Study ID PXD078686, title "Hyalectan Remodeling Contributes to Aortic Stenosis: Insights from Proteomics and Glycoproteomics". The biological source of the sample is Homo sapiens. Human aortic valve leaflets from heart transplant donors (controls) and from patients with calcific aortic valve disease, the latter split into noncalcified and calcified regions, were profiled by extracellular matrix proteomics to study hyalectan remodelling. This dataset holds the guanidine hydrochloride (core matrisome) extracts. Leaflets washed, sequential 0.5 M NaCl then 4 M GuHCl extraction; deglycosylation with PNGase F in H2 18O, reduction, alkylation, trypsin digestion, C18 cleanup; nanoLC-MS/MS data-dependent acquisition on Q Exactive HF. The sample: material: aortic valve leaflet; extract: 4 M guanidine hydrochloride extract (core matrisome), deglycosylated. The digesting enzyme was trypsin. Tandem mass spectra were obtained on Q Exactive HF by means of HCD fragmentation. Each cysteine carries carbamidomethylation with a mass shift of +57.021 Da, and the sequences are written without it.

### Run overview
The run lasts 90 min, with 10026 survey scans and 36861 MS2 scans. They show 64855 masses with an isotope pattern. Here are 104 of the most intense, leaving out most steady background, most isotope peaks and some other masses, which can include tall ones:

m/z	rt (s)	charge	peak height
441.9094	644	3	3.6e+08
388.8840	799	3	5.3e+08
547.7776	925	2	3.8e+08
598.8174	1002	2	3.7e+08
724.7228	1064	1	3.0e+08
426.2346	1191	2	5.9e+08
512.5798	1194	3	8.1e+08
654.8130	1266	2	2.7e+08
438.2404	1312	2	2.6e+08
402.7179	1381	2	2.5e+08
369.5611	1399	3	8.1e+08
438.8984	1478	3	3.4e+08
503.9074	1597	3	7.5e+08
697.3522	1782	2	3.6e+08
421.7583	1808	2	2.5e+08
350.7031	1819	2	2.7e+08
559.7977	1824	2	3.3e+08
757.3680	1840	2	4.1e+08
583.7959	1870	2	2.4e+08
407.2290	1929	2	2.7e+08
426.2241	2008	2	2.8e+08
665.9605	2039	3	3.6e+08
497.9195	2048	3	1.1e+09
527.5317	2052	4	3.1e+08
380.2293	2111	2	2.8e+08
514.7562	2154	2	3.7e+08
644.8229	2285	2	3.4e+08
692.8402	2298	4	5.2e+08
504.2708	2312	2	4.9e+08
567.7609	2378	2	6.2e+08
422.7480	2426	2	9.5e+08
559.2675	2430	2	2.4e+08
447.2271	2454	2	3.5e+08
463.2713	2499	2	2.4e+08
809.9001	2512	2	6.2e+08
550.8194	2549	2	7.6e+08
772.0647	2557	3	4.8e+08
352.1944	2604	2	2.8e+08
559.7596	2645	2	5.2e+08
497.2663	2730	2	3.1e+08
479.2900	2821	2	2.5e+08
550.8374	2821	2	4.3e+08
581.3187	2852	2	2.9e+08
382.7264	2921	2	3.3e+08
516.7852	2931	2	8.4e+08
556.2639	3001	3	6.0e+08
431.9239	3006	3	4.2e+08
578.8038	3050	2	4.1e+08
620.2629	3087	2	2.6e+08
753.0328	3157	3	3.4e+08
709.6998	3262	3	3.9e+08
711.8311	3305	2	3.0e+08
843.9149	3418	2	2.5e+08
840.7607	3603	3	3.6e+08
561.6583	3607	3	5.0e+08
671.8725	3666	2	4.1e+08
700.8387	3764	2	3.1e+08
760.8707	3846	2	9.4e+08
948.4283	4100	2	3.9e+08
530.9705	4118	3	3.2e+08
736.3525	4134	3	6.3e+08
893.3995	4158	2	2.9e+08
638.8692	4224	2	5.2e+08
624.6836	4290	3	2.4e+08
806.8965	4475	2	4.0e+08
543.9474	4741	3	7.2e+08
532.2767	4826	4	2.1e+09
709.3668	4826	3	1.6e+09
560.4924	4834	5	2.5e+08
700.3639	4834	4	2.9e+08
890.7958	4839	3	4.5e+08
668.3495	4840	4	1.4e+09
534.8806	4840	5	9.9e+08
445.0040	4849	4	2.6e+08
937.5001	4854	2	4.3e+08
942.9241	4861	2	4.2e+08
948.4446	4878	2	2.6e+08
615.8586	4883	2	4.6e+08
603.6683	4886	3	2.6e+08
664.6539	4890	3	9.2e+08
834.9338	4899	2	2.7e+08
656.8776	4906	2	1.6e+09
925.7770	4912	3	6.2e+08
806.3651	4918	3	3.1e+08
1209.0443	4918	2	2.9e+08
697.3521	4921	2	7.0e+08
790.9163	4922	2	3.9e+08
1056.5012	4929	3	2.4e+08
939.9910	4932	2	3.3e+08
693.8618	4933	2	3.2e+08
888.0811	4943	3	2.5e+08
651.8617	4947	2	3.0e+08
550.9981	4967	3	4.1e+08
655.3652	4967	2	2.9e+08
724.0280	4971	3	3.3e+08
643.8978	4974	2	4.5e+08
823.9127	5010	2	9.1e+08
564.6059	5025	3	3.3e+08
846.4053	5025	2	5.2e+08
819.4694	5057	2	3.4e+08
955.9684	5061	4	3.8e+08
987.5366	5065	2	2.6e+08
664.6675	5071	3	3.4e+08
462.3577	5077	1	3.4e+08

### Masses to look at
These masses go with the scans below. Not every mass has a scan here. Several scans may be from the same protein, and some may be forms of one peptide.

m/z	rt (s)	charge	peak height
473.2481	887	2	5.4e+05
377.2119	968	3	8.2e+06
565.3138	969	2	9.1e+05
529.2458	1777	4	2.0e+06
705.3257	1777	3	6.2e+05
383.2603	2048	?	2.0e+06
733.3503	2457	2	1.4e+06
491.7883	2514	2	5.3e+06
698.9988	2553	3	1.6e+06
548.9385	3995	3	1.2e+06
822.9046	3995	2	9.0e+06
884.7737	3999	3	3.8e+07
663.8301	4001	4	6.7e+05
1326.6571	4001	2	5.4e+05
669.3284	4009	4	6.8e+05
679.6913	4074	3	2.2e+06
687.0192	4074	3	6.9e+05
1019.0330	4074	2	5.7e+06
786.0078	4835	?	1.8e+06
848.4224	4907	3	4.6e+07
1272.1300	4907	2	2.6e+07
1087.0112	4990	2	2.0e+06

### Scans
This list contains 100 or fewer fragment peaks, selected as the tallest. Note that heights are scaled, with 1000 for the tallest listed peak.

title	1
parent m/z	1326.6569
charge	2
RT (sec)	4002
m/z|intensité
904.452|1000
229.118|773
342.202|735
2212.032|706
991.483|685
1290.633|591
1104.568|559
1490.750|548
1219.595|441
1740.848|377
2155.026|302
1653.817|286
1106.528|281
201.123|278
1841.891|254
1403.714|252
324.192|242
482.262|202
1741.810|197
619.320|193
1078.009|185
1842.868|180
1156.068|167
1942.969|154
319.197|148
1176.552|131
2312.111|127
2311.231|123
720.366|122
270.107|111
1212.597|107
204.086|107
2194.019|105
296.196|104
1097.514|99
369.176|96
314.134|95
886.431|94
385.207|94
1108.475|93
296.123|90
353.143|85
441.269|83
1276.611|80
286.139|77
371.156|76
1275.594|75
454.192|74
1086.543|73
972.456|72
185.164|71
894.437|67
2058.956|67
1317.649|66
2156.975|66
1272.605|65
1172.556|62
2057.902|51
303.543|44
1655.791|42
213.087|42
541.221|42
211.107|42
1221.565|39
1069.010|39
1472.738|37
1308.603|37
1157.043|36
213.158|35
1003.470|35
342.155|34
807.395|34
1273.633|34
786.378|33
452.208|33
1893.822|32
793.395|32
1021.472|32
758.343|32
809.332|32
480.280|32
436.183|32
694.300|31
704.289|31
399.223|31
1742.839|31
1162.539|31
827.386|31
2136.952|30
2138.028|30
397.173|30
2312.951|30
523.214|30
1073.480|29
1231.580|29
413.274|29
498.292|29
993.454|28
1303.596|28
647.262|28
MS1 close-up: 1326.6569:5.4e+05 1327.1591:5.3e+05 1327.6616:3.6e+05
Peak assignments:
319.197  y3
482.262  y4
619.320  y5
720.366  y6
807.395  y7
904.452  y8
991.483  y9
1104.568  y10
1219.595  y11
1290.633  y12
1403.714  y13
1490.750  y14
1653.817  y15
1740.848  y16
1841.891  y17
2155.026  y20
1078.009  y20++
2212.032  y21
1106.528  y21++
1156.068  y22++
1212.597  y23++
229.118  b2
342.202  b3
441.269  b4
498.292  b5
1472.738  y14-H2O
1069.010  y20-H2O++
2194.019  y21-H2O
1097.514  y21-H2O++
211.107  b2-H2O
324.192  b3-H2O
480.280  b5-H2O
1231.580  b12-H2O
201.123  a2
413.274  a4
1317.649  p-H2O++
185.164  internal VI-CO
213.087  internal PD
213.158  internal VI
270.107  internal GPD
286.139  internal PST
296.123  internal PDT-H2O
314.134  internal PDT
369.176  internal VGPD
371.156  internal GPDT
385.207  internal LSPS
Interpretation: EVIVGPDTTSYSLADLSPSTHYTAK
Certainty: 99%
Protein: Tenascin (TNC, P24821)

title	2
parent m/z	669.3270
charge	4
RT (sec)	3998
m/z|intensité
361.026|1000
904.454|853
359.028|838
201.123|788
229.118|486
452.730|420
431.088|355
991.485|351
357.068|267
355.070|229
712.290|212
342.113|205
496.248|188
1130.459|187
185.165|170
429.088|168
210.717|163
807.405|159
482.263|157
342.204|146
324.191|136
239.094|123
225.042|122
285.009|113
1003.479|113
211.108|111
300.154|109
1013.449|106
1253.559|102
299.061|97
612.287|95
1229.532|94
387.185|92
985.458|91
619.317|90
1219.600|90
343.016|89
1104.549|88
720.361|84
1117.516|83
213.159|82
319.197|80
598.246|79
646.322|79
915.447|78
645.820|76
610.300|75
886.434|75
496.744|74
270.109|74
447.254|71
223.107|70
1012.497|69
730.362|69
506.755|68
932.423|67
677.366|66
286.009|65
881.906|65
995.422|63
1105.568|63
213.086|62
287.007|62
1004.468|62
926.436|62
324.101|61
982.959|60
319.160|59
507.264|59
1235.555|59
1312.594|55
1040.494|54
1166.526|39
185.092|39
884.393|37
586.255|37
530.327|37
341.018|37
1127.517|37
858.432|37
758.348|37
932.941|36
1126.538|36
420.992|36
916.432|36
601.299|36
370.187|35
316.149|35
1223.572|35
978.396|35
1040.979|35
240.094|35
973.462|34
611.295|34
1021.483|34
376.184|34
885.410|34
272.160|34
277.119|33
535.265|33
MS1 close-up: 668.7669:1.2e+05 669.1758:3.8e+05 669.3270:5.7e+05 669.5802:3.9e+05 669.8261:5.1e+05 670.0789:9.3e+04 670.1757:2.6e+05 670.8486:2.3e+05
Peak assignments: no assignments
Interpretation: not identified

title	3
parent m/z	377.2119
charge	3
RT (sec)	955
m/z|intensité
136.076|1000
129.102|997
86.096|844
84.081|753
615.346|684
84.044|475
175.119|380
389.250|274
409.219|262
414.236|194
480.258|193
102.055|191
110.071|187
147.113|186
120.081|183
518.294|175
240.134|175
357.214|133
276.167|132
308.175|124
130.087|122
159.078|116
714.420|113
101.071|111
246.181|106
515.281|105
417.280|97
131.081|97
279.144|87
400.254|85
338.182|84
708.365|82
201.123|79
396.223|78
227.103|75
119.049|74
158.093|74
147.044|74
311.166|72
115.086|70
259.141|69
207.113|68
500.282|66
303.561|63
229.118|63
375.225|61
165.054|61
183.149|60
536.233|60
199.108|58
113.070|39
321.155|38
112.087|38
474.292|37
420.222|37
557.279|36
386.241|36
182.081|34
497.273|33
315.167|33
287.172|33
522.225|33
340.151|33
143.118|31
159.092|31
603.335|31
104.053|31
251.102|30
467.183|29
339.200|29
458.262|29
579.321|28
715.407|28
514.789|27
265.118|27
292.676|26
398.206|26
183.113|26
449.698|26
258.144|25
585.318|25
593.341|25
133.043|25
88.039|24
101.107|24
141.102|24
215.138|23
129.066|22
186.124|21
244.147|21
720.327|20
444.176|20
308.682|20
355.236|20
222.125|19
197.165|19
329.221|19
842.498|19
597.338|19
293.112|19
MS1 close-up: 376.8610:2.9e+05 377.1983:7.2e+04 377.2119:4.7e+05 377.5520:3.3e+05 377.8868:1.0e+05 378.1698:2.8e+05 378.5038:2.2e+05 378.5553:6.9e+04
Peak assignments:
175.119  y1
276.167  y2
389.250  y3
518.294  y4
615.346  y5
308.175  y5++
714.420  y6
842.498  y7
514.789  y9++
159.078  b2
515.281  b5
258.144  b5++
158.093  y1-NH3
259.141  y2-NH3
186.124  y3-H2O++
500.282  y4-H2O
597.338  y5-H2O
398.206  b4-H2O
497.273  b5-H2O
131.081  a2
315.167  internal GEK
339.200  internal EKV-H2O
357.214  internal EKV
414.236  internal GEKV
84.044  immonium E-H2O
84.081  immonium K-NH3
86.096  immonium L/I
101.107  immonium K
102.055  immonium E
112.087  immonium R-NH3
Interpretation: TGEKVPEITR
Certainty: 99%
Protein: Tenascin (TNC, P24821)

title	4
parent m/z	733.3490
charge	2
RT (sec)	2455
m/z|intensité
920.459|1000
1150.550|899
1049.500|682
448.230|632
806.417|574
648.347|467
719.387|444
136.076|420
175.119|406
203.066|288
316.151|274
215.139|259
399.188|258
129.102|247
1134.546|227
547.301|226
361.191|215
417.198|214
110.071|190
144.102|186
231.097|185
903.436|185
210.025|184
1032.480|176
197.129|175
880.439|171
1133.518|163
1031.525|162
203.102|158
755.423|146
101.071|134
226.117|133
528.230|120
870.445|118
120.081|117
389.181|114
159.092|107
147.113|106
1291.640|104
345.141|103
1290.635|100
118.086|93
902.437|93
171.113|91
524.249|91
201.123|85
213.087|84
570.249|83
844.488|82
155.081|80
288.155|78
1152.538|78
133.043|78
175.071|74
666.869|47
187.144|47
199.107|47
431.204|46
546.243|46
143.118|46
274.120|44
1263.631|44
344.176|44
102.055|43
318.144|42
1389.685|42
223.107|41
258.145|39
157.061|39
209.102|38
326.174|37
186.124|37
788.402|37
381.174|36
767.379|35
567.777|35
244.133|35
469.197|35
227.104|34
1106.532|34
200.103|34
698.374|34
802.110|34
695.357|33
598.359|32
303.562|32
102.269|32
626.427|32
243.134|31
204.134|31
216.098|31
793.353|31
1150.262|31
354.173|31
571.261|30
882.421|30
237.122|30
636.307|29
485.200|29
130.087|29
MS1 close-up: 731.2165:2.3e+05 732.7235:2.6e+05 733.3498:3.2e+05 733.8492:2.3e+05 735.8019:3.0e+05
Peak assignments:
175.119  y1
448.230  y3
547.301  y4
648.347  y5
719.387  y6
806.417  y7
920.459  y8
1049.500  y9
1150.550  y10
1263.631  y11
203.066  b2
316.151  b3
417.198  b4
546.243  b5
344.176  y2-NH3
431.204  y3-NH3
788.402  y7-H2O
903.436  y8-NH3
1032.480  y9-NH3
1133.518  y10-NH3
399.188  b4-H2O
528.230  b5-H2O
175.071  a2
288.155  a3
187.144  internal IT-CO
197.129  internal IT-H2O
201.123  internal TV
203.102  internal TE-CO
213.087  internal TE-H2O
215.139  internal IT
231.097  internal TE
274.120  internal SW
345.141  internal TEN
102.055  immonium E
159.092  immonium W
Interpretation: SDITENSATVSWR
Certainty: 99%
Protein: Tenascin (TNC, P24821)

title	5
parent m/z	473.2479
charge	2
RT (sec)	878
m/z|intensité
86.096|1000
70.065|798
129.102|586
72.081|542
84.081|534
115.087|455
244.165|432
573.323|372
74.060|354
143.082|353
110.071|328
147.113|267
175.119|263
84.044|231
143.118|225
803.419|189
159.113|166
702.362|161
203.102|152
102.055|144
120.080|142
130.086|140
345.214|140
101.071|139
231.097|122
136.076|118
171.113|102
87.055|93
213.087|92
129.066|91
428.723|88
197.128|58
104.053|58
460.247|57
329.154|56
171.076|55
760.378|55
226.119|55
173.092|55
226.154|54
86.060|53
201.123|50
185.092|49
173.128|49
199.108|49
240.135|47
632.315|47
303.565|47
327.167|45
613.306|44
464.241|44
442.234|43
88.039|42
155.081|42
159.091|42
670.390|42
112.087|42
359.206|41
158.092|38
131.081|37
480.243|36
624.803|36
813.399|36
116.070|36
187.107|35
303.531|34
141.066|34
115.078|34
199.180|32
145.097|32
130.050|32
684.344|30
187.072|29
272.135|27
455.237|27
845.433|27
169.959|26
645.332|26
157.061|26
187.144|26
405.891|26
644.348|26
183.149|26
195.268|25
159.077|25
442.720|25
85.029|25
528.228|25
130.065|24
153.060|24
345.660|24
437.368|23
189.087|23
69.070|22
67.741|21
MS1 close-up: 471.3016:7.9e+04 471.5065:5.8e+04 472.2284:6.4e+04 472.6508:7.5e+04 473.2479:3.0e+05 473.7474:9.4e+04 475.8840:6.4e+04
Peak assignments:
147.113  y1
244.165  y2
345.214  y3
460.247  y4
573.323  y5
702.362  y6
803.419  y7
143.082  b2
129.102  y1-H2O
130.086  y1-NH3
226.154  y2-H2O
442.234  y4-H2O
428.723  y8-H2O++
226.119  b3-H2O
115.087  a2
464.241  p-H2O++
145.097  internal AT-CO
155.081  internal AT-H2O
171.113  internal TP-CO
173.092  internal AT
199.108  internal TP
203.102  internal TE-CO
213.087  internal TE-H2O
231.097  internal TE
70.065  immonium P
74.060  immonium T
84.044  immonium E-H2O
84.081  immonium K-NH3
86.096  immonium L/I
88.039  immonium D
102.055  immonium E
Interpretation: AATELDTPK
Certainty: 99%
Protein: Tenascin (TNC, P24821)

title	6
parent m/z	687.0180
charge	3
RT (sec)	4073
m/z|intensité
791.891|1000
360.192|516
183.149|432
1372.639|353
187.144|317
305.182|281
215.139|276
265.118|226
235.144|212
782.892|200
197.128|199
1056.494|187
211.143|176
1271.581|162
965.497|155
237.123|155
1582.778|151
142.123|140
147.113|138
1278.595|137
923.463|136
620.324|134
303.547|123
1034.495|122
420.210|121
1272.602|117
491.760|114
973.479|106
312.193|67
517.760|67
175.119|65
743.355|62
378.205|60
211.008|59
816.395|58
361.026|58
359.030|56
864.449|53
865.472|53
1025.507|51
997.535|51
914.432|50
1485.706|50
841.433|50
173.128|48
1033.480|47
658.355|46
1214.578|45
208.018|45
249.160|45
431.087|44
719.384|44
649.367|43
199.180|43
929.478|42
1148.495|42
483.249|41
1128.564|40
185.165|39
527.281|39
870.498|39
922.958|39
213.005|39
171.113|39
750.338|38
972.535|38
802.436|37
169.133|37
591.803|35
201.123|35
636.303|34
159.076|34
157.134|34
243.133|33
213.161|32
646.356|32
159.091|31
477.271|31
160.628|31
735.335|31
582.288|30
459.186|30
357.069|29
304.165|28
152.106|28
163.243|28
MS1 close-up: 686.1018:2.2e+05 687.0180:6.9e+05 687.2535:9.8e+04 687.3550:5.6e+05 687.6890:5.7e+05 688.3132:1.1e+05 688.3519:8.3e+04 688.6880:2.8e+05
Peak assignments: no assignments
Interpretation: unidentified

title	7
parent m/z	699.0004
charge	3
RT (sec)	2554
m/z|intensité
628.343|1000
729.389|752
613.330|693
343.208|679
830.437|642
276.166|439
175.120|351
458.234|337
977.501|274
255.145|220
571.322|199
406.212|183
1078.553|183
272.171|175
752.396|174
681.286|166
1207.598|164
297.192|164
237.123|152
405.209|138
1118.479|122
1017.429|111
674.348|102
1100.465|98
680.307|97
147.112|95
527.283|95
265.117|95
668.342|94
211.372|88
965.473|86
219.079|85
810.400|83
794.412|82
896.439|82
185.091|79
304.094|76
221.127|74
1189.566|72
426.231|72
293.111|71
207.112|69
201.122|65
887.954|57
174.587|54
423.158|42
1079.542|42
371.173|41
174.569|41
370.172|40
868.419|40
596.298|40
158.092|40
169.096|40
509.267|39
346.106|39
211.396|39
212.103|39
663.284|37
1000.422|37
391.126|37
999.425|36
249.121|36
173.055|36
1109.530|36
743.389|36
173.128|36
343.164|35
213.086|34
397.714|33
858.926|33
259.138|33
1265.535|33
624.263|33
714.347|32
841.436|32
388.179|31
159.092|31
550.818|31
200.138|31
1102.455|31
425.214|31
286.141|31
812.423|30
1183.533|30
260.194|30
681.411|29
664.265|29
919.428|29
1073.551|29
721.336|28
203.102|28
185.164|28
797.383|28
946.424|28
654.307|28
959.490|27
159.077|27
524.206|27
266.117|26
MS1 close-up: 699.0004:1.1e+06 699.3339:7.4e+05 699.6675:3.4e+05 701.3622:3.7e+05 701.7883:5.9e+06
Peak assignments:
175.120  y1
272.171  y2
343.208  y3
458.234  y4
571.322  y5
628.343  y6
729.389  y7
830.437  y8
977.501  y9
1078.553  y10
1207.598  y11
668.342  y12++
752.396  y14++
896.439  y17++
173.055  b2
304.094  b3
391.126  b4
1017.429  b10
1118.479  b11
1265.535  b12
158.092  y1-NH3
255.145  y2-NH3
812.423  y8-H2O
959.490  y9-H2O
1189.566  y11-H2O
743.389  y14-H2O++
999.425  b10-H2O
1000.422  b10-NH3
1100.465  b11-H2O
624.263  b12-H2O++
159.077  internal TG
169.096  internal PA
185.091  internal TT-H2O
200.138  internal AK
203.102  internal TT
212.103  internal NP
219.079  internal MS
221.127  internal TF-CO
249.121  internal TF
286.141  internal GLD
297.192  internal PAK
370.172  internal SNPA
426.231  internal PAKE
527.283  internal PAKET
674.348  internal PAKETF
Interpretation: GDMSSNPAKETFTTGLDAPR
Certainty: 99%
Protein: Tenascin (TNC, P24821)

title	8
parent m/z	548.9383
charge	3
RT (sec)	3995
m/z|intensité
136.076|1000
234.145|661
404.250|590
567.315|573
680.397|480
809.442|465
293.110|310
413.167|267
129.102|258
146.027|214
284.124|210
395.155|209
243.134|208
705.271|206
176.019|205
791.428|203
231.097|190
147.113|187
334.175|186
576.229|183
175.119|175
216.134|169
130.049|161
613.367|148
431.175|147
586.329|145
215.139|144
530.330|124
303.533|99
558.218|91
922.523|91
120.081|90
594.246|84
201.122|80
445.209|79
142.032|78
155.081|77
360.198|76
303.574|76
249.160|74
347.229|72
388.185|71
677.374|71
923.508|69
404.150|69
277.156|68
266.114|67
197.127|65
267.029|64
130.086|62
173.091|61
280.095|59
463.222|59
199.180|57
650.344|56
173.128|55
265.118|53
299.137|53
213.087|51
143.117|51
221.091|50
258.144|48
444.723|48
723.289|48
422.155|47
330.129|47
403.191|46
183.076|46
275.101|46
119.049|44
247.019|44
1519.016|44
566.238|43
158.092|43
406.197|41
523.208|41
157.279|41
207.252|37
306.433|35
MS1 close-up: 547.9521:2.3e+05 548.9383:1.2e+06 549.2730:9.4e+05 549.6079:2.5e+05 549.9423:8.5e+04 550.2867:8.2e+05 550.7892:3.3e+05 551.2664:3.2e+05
Peak assignments:
147.113  y1
234.145  y2
347.229  y3
404.250  y4
567.315  y5
680.397  y6
809.442  y7
922.523  y8
431.175  b4
594.246  b5
723.289  b6
129.102  y1-H2O
130.086  y1-NH3
216.134  y2-H2O
791.428  y7-H2O
183.076  b2-H2O
284.124  b3-H2O
413.167  b4-H2O
576.229  b5-H2O
705.271  b6-H2O
173.091  a2
173.128  internal IS-CO
201.122  internal IS
213.087  internal TE-H2O
215.139  internal EI-CO
221.091  internal YG
231.097  internal TE
243.134  internal EI
249.160  internal LY-CO
258.144  internal GIS
277.156  internal LY
334.175  internal LYG
388.185  internal YEI-H2O
406.197  internal YEI
422.155  internal EYE
463.222  internal ELYG
136.076  immonium Y
Interpretation: EATEYEIELYGISK
Certainty: 98%
Protein: Tenascin (TNC, P24821)

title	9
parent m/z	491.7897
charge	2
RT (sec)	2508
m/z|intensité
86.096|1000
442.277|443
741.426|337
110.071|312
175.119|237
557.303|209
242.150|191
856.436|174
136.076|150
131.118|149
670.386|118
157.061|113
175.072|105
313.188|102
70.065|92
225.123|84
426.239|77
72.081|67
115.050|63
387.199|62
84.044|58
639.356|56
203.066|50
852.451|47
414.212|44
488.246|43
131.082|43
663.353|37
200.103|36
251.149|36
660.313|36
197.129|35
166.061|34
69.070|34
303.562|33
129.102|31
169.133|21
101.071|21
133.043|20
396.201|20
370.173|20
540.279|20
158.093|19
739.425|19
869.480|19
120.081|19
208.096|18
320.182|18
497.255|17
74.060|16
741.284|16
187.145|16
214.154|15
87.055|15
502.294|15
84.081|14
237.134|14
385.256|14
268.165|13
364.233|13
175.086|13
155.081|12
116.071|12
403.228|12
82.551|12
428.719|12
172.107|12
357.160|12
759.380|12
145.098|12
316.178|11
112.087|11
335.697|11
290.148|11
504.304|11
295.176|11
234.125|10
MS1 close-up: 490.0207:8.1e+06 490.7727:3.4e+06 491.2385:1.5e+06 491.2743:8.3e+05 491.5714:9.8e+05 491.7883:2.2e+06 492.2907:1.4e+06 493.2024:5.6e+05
Peak assignments:
175.119  y1
385.256  y3
442.277  y4
557.303  y5
670.386  y6
335.697  y6++
741.426  y7
869.480  y8
242.150  b2
313.188  b3
158.093  y1-NH3
540.279  y5-NH3
852.451  y8-NH3
225.123  b2-NH3
295.176  b3-H2O
214.154  a2
155.081  internal GP
172.107  internal QA-CO
200.103  internal QA
268.165  internal GPL
70.065  immonium P
84.044  immonium Q-NH3
86.096  immonium L/I
101.071  immonium Q
112.087  immonium R-NH3
Interpretation: IQALN[Deamidated]GPLR
Certainty: 99%
Protein: Tenascin (TNC, P24821)

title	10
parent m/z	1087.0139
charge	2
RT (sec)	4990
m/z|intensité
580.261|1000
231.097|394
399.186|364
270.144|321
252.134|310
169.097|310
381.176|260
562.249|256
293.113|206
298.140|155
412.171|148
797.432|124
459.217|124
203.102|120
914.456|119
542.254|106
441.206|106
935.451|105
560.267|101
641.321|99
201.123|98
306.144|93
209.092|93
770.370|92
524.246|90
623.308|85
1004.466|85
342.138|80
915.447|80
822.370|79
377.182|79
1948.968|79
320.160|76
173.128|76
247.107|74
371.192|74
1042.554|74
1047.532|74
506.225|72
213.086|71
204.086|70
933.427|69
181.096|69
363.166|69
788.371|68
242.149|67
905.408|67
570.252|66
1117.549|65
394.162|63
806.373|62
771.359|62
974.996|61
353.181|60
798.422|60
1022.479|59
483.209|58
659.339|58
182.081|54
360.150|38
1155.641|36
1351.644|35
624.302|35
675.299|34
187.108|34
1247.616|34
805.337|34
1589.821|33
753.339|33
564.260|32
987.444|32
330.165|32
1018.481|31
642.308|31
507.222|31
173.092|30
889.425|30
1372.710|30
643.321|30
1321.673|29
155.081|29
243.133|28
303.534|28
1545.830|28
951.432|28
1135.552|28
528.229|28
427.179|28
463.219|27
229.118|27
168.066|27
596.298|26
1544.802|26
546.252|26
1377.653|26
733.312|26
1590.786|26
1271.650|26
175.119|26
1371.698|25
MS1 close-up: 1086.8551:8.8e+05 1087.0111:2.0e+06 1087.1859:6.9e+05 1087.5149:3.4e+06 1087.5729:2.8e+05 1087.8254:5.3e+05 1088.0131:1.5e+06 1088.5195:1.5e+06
Peak assignments:
182.081  y1
412.171  y3
483.209  y4
580.261  y5
201.123  b2
459.217  b5
560.267  b6
659.339  b7
788.371  b8
951.432  b9
1022.479  b10
1135.552  b11
1351.644  b13
293.113  y2-H2O
394.162  y3-H2O
562.249  y5-H2O
270.144  b3-H2O
441.206  b5-H2O
542.254  b6-H2O
641.321  b7-H2O
642.308  b7-NH3
770.370  b8-H2O
771.359  b8-NH3
933.427  b9-H2O
1004.466  b10-H2O
1117.549  b11-H2O
173.128  a2
298.140  internal EPA
330.165  internal TVE
360.150  internal SGNT
399.186  internal EPAT
463.219  internal VEYA
Interpretation: TVSGNTVEYALTDLEPATEY
Certainty: 99%
Protein: Tenascin (TNC, P24821)

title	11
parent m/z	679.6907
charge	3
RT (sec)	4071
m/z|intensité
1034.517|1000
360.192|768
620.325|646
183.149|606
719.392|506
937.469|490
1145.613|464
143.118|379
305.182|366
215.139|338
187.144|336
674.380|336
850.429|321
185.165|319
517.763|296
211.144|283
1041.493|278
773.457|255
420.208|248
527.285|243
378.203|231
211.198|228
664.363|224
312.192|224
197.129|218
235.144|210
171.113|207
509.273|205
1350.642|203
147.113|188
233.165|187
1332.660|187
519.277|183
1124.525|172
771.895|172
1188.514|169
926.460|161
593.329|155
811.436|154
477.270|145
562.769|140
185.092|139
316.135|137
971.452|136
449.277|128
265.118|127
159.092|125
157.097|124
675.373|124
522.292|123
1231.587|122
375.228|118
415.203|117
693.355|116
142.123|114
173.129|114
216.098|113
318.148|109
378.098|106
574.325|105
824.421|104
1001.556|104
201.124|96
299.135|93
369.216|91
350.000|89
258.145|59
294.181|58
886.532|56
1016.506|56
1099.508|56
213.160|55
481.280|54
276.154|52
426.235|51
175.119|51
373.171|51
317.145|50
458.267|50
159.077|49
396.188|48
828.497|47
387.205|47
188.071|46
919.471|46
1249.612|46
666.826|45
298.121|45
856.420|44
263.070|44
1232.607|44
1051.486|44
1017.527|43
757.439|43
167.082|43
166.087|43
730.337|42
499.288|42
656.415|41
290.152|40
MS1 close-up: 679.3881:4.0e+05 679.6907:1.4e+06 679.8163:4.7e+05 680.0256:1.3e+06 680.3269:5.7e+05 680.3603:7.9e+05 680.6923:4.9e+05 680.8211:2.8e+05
Peak assignments:
147.113  y1
305.182  y3
420.208  y4
519.277  y5
620.325  y6
719.392  y7
850.429  y8
937.469  y9
1034.517  y10
517.763  y10++
1249.612  y13
1350.642  y14
215.139  b2
378.203  b3
477.270  b4
574.325  b5
1016.506  y10-H2O
1231.587  y13-H2O
1332.660  y14-H2O
666.826  y14-H2O++
771.895  y16-H2O++
197.129  b2-H2O
360.192  b3-H2O
187.144  a2
449.277  a4
157.097  internal PS-CO
159.077  internal TG
167.082  internal PS-H2O
173.129  internal VT-CO
183.149  internal PI-CO
185.092  internal PS
201.124  internal VT
211.144  internal PI
216.098  internal TGG
265.118  internal TY
294.181  internal PIT-H2O
298.121  internal PSM-H2O
312.192  internal PIT
316.135  internal PSM
317.145  internal TGGT
369.216  internal PITG
373.171  internal TVDG
415.203  internal PSMV
426.235  internal PITGG
527.285  internal PITGGT
Interpretation: ITYVPITGGTPSMVTVDGTK
Certainty: 99%
Protein: Tenascin (TNC, P24821)
Looks chimeric with: AVM[Oxidation]DDFAAFVEK (2+, m/z 679.82): b2 171.113, y2 276.154, b3 318.148, y4 522.292, y5 593.329, y6 664.363, y7 811.436, y8 926.460, y9 1041.493

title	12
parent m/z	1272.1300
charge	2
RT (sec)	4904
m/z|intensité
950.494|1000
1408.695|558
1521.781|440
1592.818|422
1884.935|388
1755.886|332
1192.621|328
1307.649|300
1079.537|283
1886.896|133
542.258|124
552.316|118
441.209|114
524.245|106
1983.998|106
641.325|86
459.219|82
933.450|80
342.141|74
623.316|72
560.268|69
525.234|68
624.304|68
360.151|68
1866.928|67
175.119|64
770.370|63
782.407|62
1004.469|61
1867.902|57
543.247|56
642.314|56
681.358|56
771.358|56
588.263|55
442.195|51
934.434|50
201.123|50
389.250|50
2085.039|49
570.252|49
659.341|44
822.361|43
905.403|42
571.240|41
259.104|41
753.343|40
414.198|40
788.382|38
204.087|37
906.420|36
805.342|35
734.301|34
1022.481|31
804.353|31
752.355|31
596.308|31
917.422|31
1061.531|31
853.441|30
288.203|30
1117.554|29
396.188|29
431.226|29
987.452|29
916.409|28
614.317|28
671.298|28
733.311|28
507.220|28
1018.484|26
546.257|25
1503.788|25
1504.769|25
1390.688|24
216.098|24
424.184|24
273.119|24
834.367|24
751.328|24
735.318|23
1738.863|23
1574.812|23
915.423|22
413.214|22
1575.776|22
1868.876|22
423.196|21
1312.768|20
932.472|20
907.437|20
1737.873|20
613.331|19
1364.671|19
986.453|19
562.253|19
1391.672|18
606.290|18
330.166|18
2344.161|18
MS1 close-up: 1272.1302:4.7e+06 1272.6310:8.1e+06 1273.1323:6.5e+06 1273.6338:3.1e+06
Relative to scan 10, this peptide measures about 370.23 Da heavier. Shared peaks include that scan's b2, b5, b6, b7, b8 and b10. Shifted by that mass: that scan's y1 to 552.316 (y4 here), y3 to 782.407 (y6 here), y4 to 853.441 (y7 here), y5 to 950.494 (y8 here).
Peak assignments:
175.119  y1
288.203  y2
389.250  y3
552.316  y4
681.358  y5
782.407  y6
853.441  y7
950.494  y8
1079.537  y9
1192.621  y10
1307.649  y11
1408.695  y12
1521.781  y13
1592.818  y14
1755.886  y15
1884.935  y16
1983.998  y17
2085.039  y18
201.123  b2
459.219  b5
560.268  b6
659.341  b7
788.382  b8
1022.481  b10
1061.531  y9-H2O
1390.688  y12-H2O
1391.672  y12-NH3
1574.812  y14-H2O
1737.873  y15-H2O
1738.863  y15-NH3
1866.928  y16-H2O
1867.902  y16-NH3
441.209  b5-H2O
442.195  b5-NH3
542.258  b6-H2O
543.247  b6-NH3
641.325  b7-H2O
642.314  b7-NH3
770.370  b8-H2O
771.358  b8-NH3
1004.469  b10-H2O
1117.554  b11-H2O
431.226  a5
216.098  internal NT
259.104  internal SGN
273.119  internal GNT
330.166  internal TVE
360.151  internal SGNT
562.253  internal PATEY
Interpretation: TVSGNTVEYALTDLEPATEYTLR
Certainty: 99%
Protein: Tenascin (TNC, P24821)

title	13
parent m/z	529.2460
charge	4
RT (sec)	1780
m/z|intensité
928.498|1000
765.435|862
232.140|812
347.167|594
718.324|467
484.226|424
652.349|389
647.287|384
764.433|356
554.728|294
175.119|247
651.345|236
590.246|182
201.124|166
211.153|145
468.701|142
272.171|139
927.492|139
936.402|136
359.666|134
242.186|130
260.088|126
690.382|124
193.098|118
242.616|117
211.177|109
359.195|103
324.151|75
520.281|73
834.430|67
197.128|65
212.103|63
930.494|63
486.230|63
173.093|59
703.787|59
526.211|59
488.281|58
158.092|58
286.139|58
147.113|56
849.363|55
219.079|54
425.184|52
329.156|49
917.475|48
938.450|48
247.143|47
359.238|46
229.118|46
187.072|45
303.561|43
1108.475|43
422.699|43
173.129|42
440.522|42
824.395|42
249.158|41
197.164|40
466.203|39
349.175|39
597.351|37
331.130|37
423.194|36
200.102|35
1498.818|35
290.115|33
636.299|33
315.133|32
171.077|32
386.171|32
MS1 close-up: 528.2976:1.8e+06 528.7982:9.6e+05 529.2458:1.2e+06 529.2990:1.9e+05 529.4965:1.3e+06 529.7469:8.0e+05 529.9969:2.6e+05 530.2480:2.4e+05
Peak assignments:
175.119  y1
232.140  y2
347.167  y3
484.226  y4
242.616  y4++
647.287  y5
324.151  y5++
718.324  y6
359.666  y6++
849.363  y7
425.184  y7++
936.402  y8
468.701  y8++
526.211  y9++
554.728  y10++
590.246  y11++
242.186  b2
690.382  b6
834.430  b8
158.092  y1-NH3
329.156  y3-H2O
703.787  y14-H2O++
917.475  b9-H2O
173.093  internal TA
187.072  internal EG
201.124  internal VE-CO
219.079  internal SM
229.118  internal VE
260.088  internal GDS
286.139  internal VEG
290.115  internal SMA
Interpretation: LKVEGYSGTAGDSMAYHN[Deamidated]GR
Certainty: 99%
Protein: Tenascin (TNC, P24821)

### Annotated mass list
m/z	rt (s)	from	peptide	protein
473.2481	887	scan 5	AATELDTPK	TNC
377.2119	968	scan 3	TGEKVPEITR	TNC
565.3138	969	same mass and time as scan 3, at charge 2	TGEKVPEITR	TNC
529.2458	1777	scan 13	LKVEGYSGTAGDSMAYHN[Deamidated]GR	TNC
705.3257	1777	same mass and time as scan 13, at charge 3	LKVEGYSGTAGDSMAYHN[Deamidated]GR	TNC
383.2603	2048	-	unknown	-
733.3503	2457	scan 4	SDITENSATVSWR	TNC
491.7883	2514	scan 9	IQALN[Deamidated]GPLR	TNC
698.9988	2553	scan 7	GDMSSNPAKETFTTGLDAPR	TNC
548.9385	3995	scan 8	EATEYEIELYGISK	TNC
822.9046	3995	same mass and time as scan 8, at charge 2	EATEYEIELYGISK	TNC
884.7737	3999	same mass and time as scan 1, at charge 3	EVIVGPDTTSYSLADLSPSTHYTAK	TNC
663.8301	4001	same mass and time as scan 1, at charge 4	EVIVGPDTTSYSLADLSPSTHYTAK	TNC
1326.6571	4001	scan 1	EVIVGPDTTSYSLADLSPSTHYTAK	TNC
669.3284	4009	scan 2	unknown	-
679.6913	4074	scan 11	ITYVPITGGTPSMVTVDGTK	TNC
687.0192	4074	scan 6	unknown	-
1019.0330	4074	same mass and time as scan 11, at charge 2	ITYVPITGGTPSMVTVDGTK	TNC
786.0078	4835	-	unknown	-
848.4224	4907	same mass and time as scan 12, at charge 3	TVSGNTVEYALTDLEPATEYTLR	TNC
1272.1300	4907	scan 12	TVSGNTVEYALTDLEPATEYTLR	TNC
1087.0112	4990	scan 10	TVSGNTVEYALTDLEPATEY	TNC

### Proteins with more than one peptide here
- Scans 1, 3, 4, 5, 7, 8, 9, 10, 11, 12 and 13: 11 peptides of Tenascin (TNC, P24821). These scans cover residues 878-897, 981-989, 1682-1695, 1719-1731, 1742-1761, 1834-1866, 1930-1963 and 2101-2120 of its 2201 residues.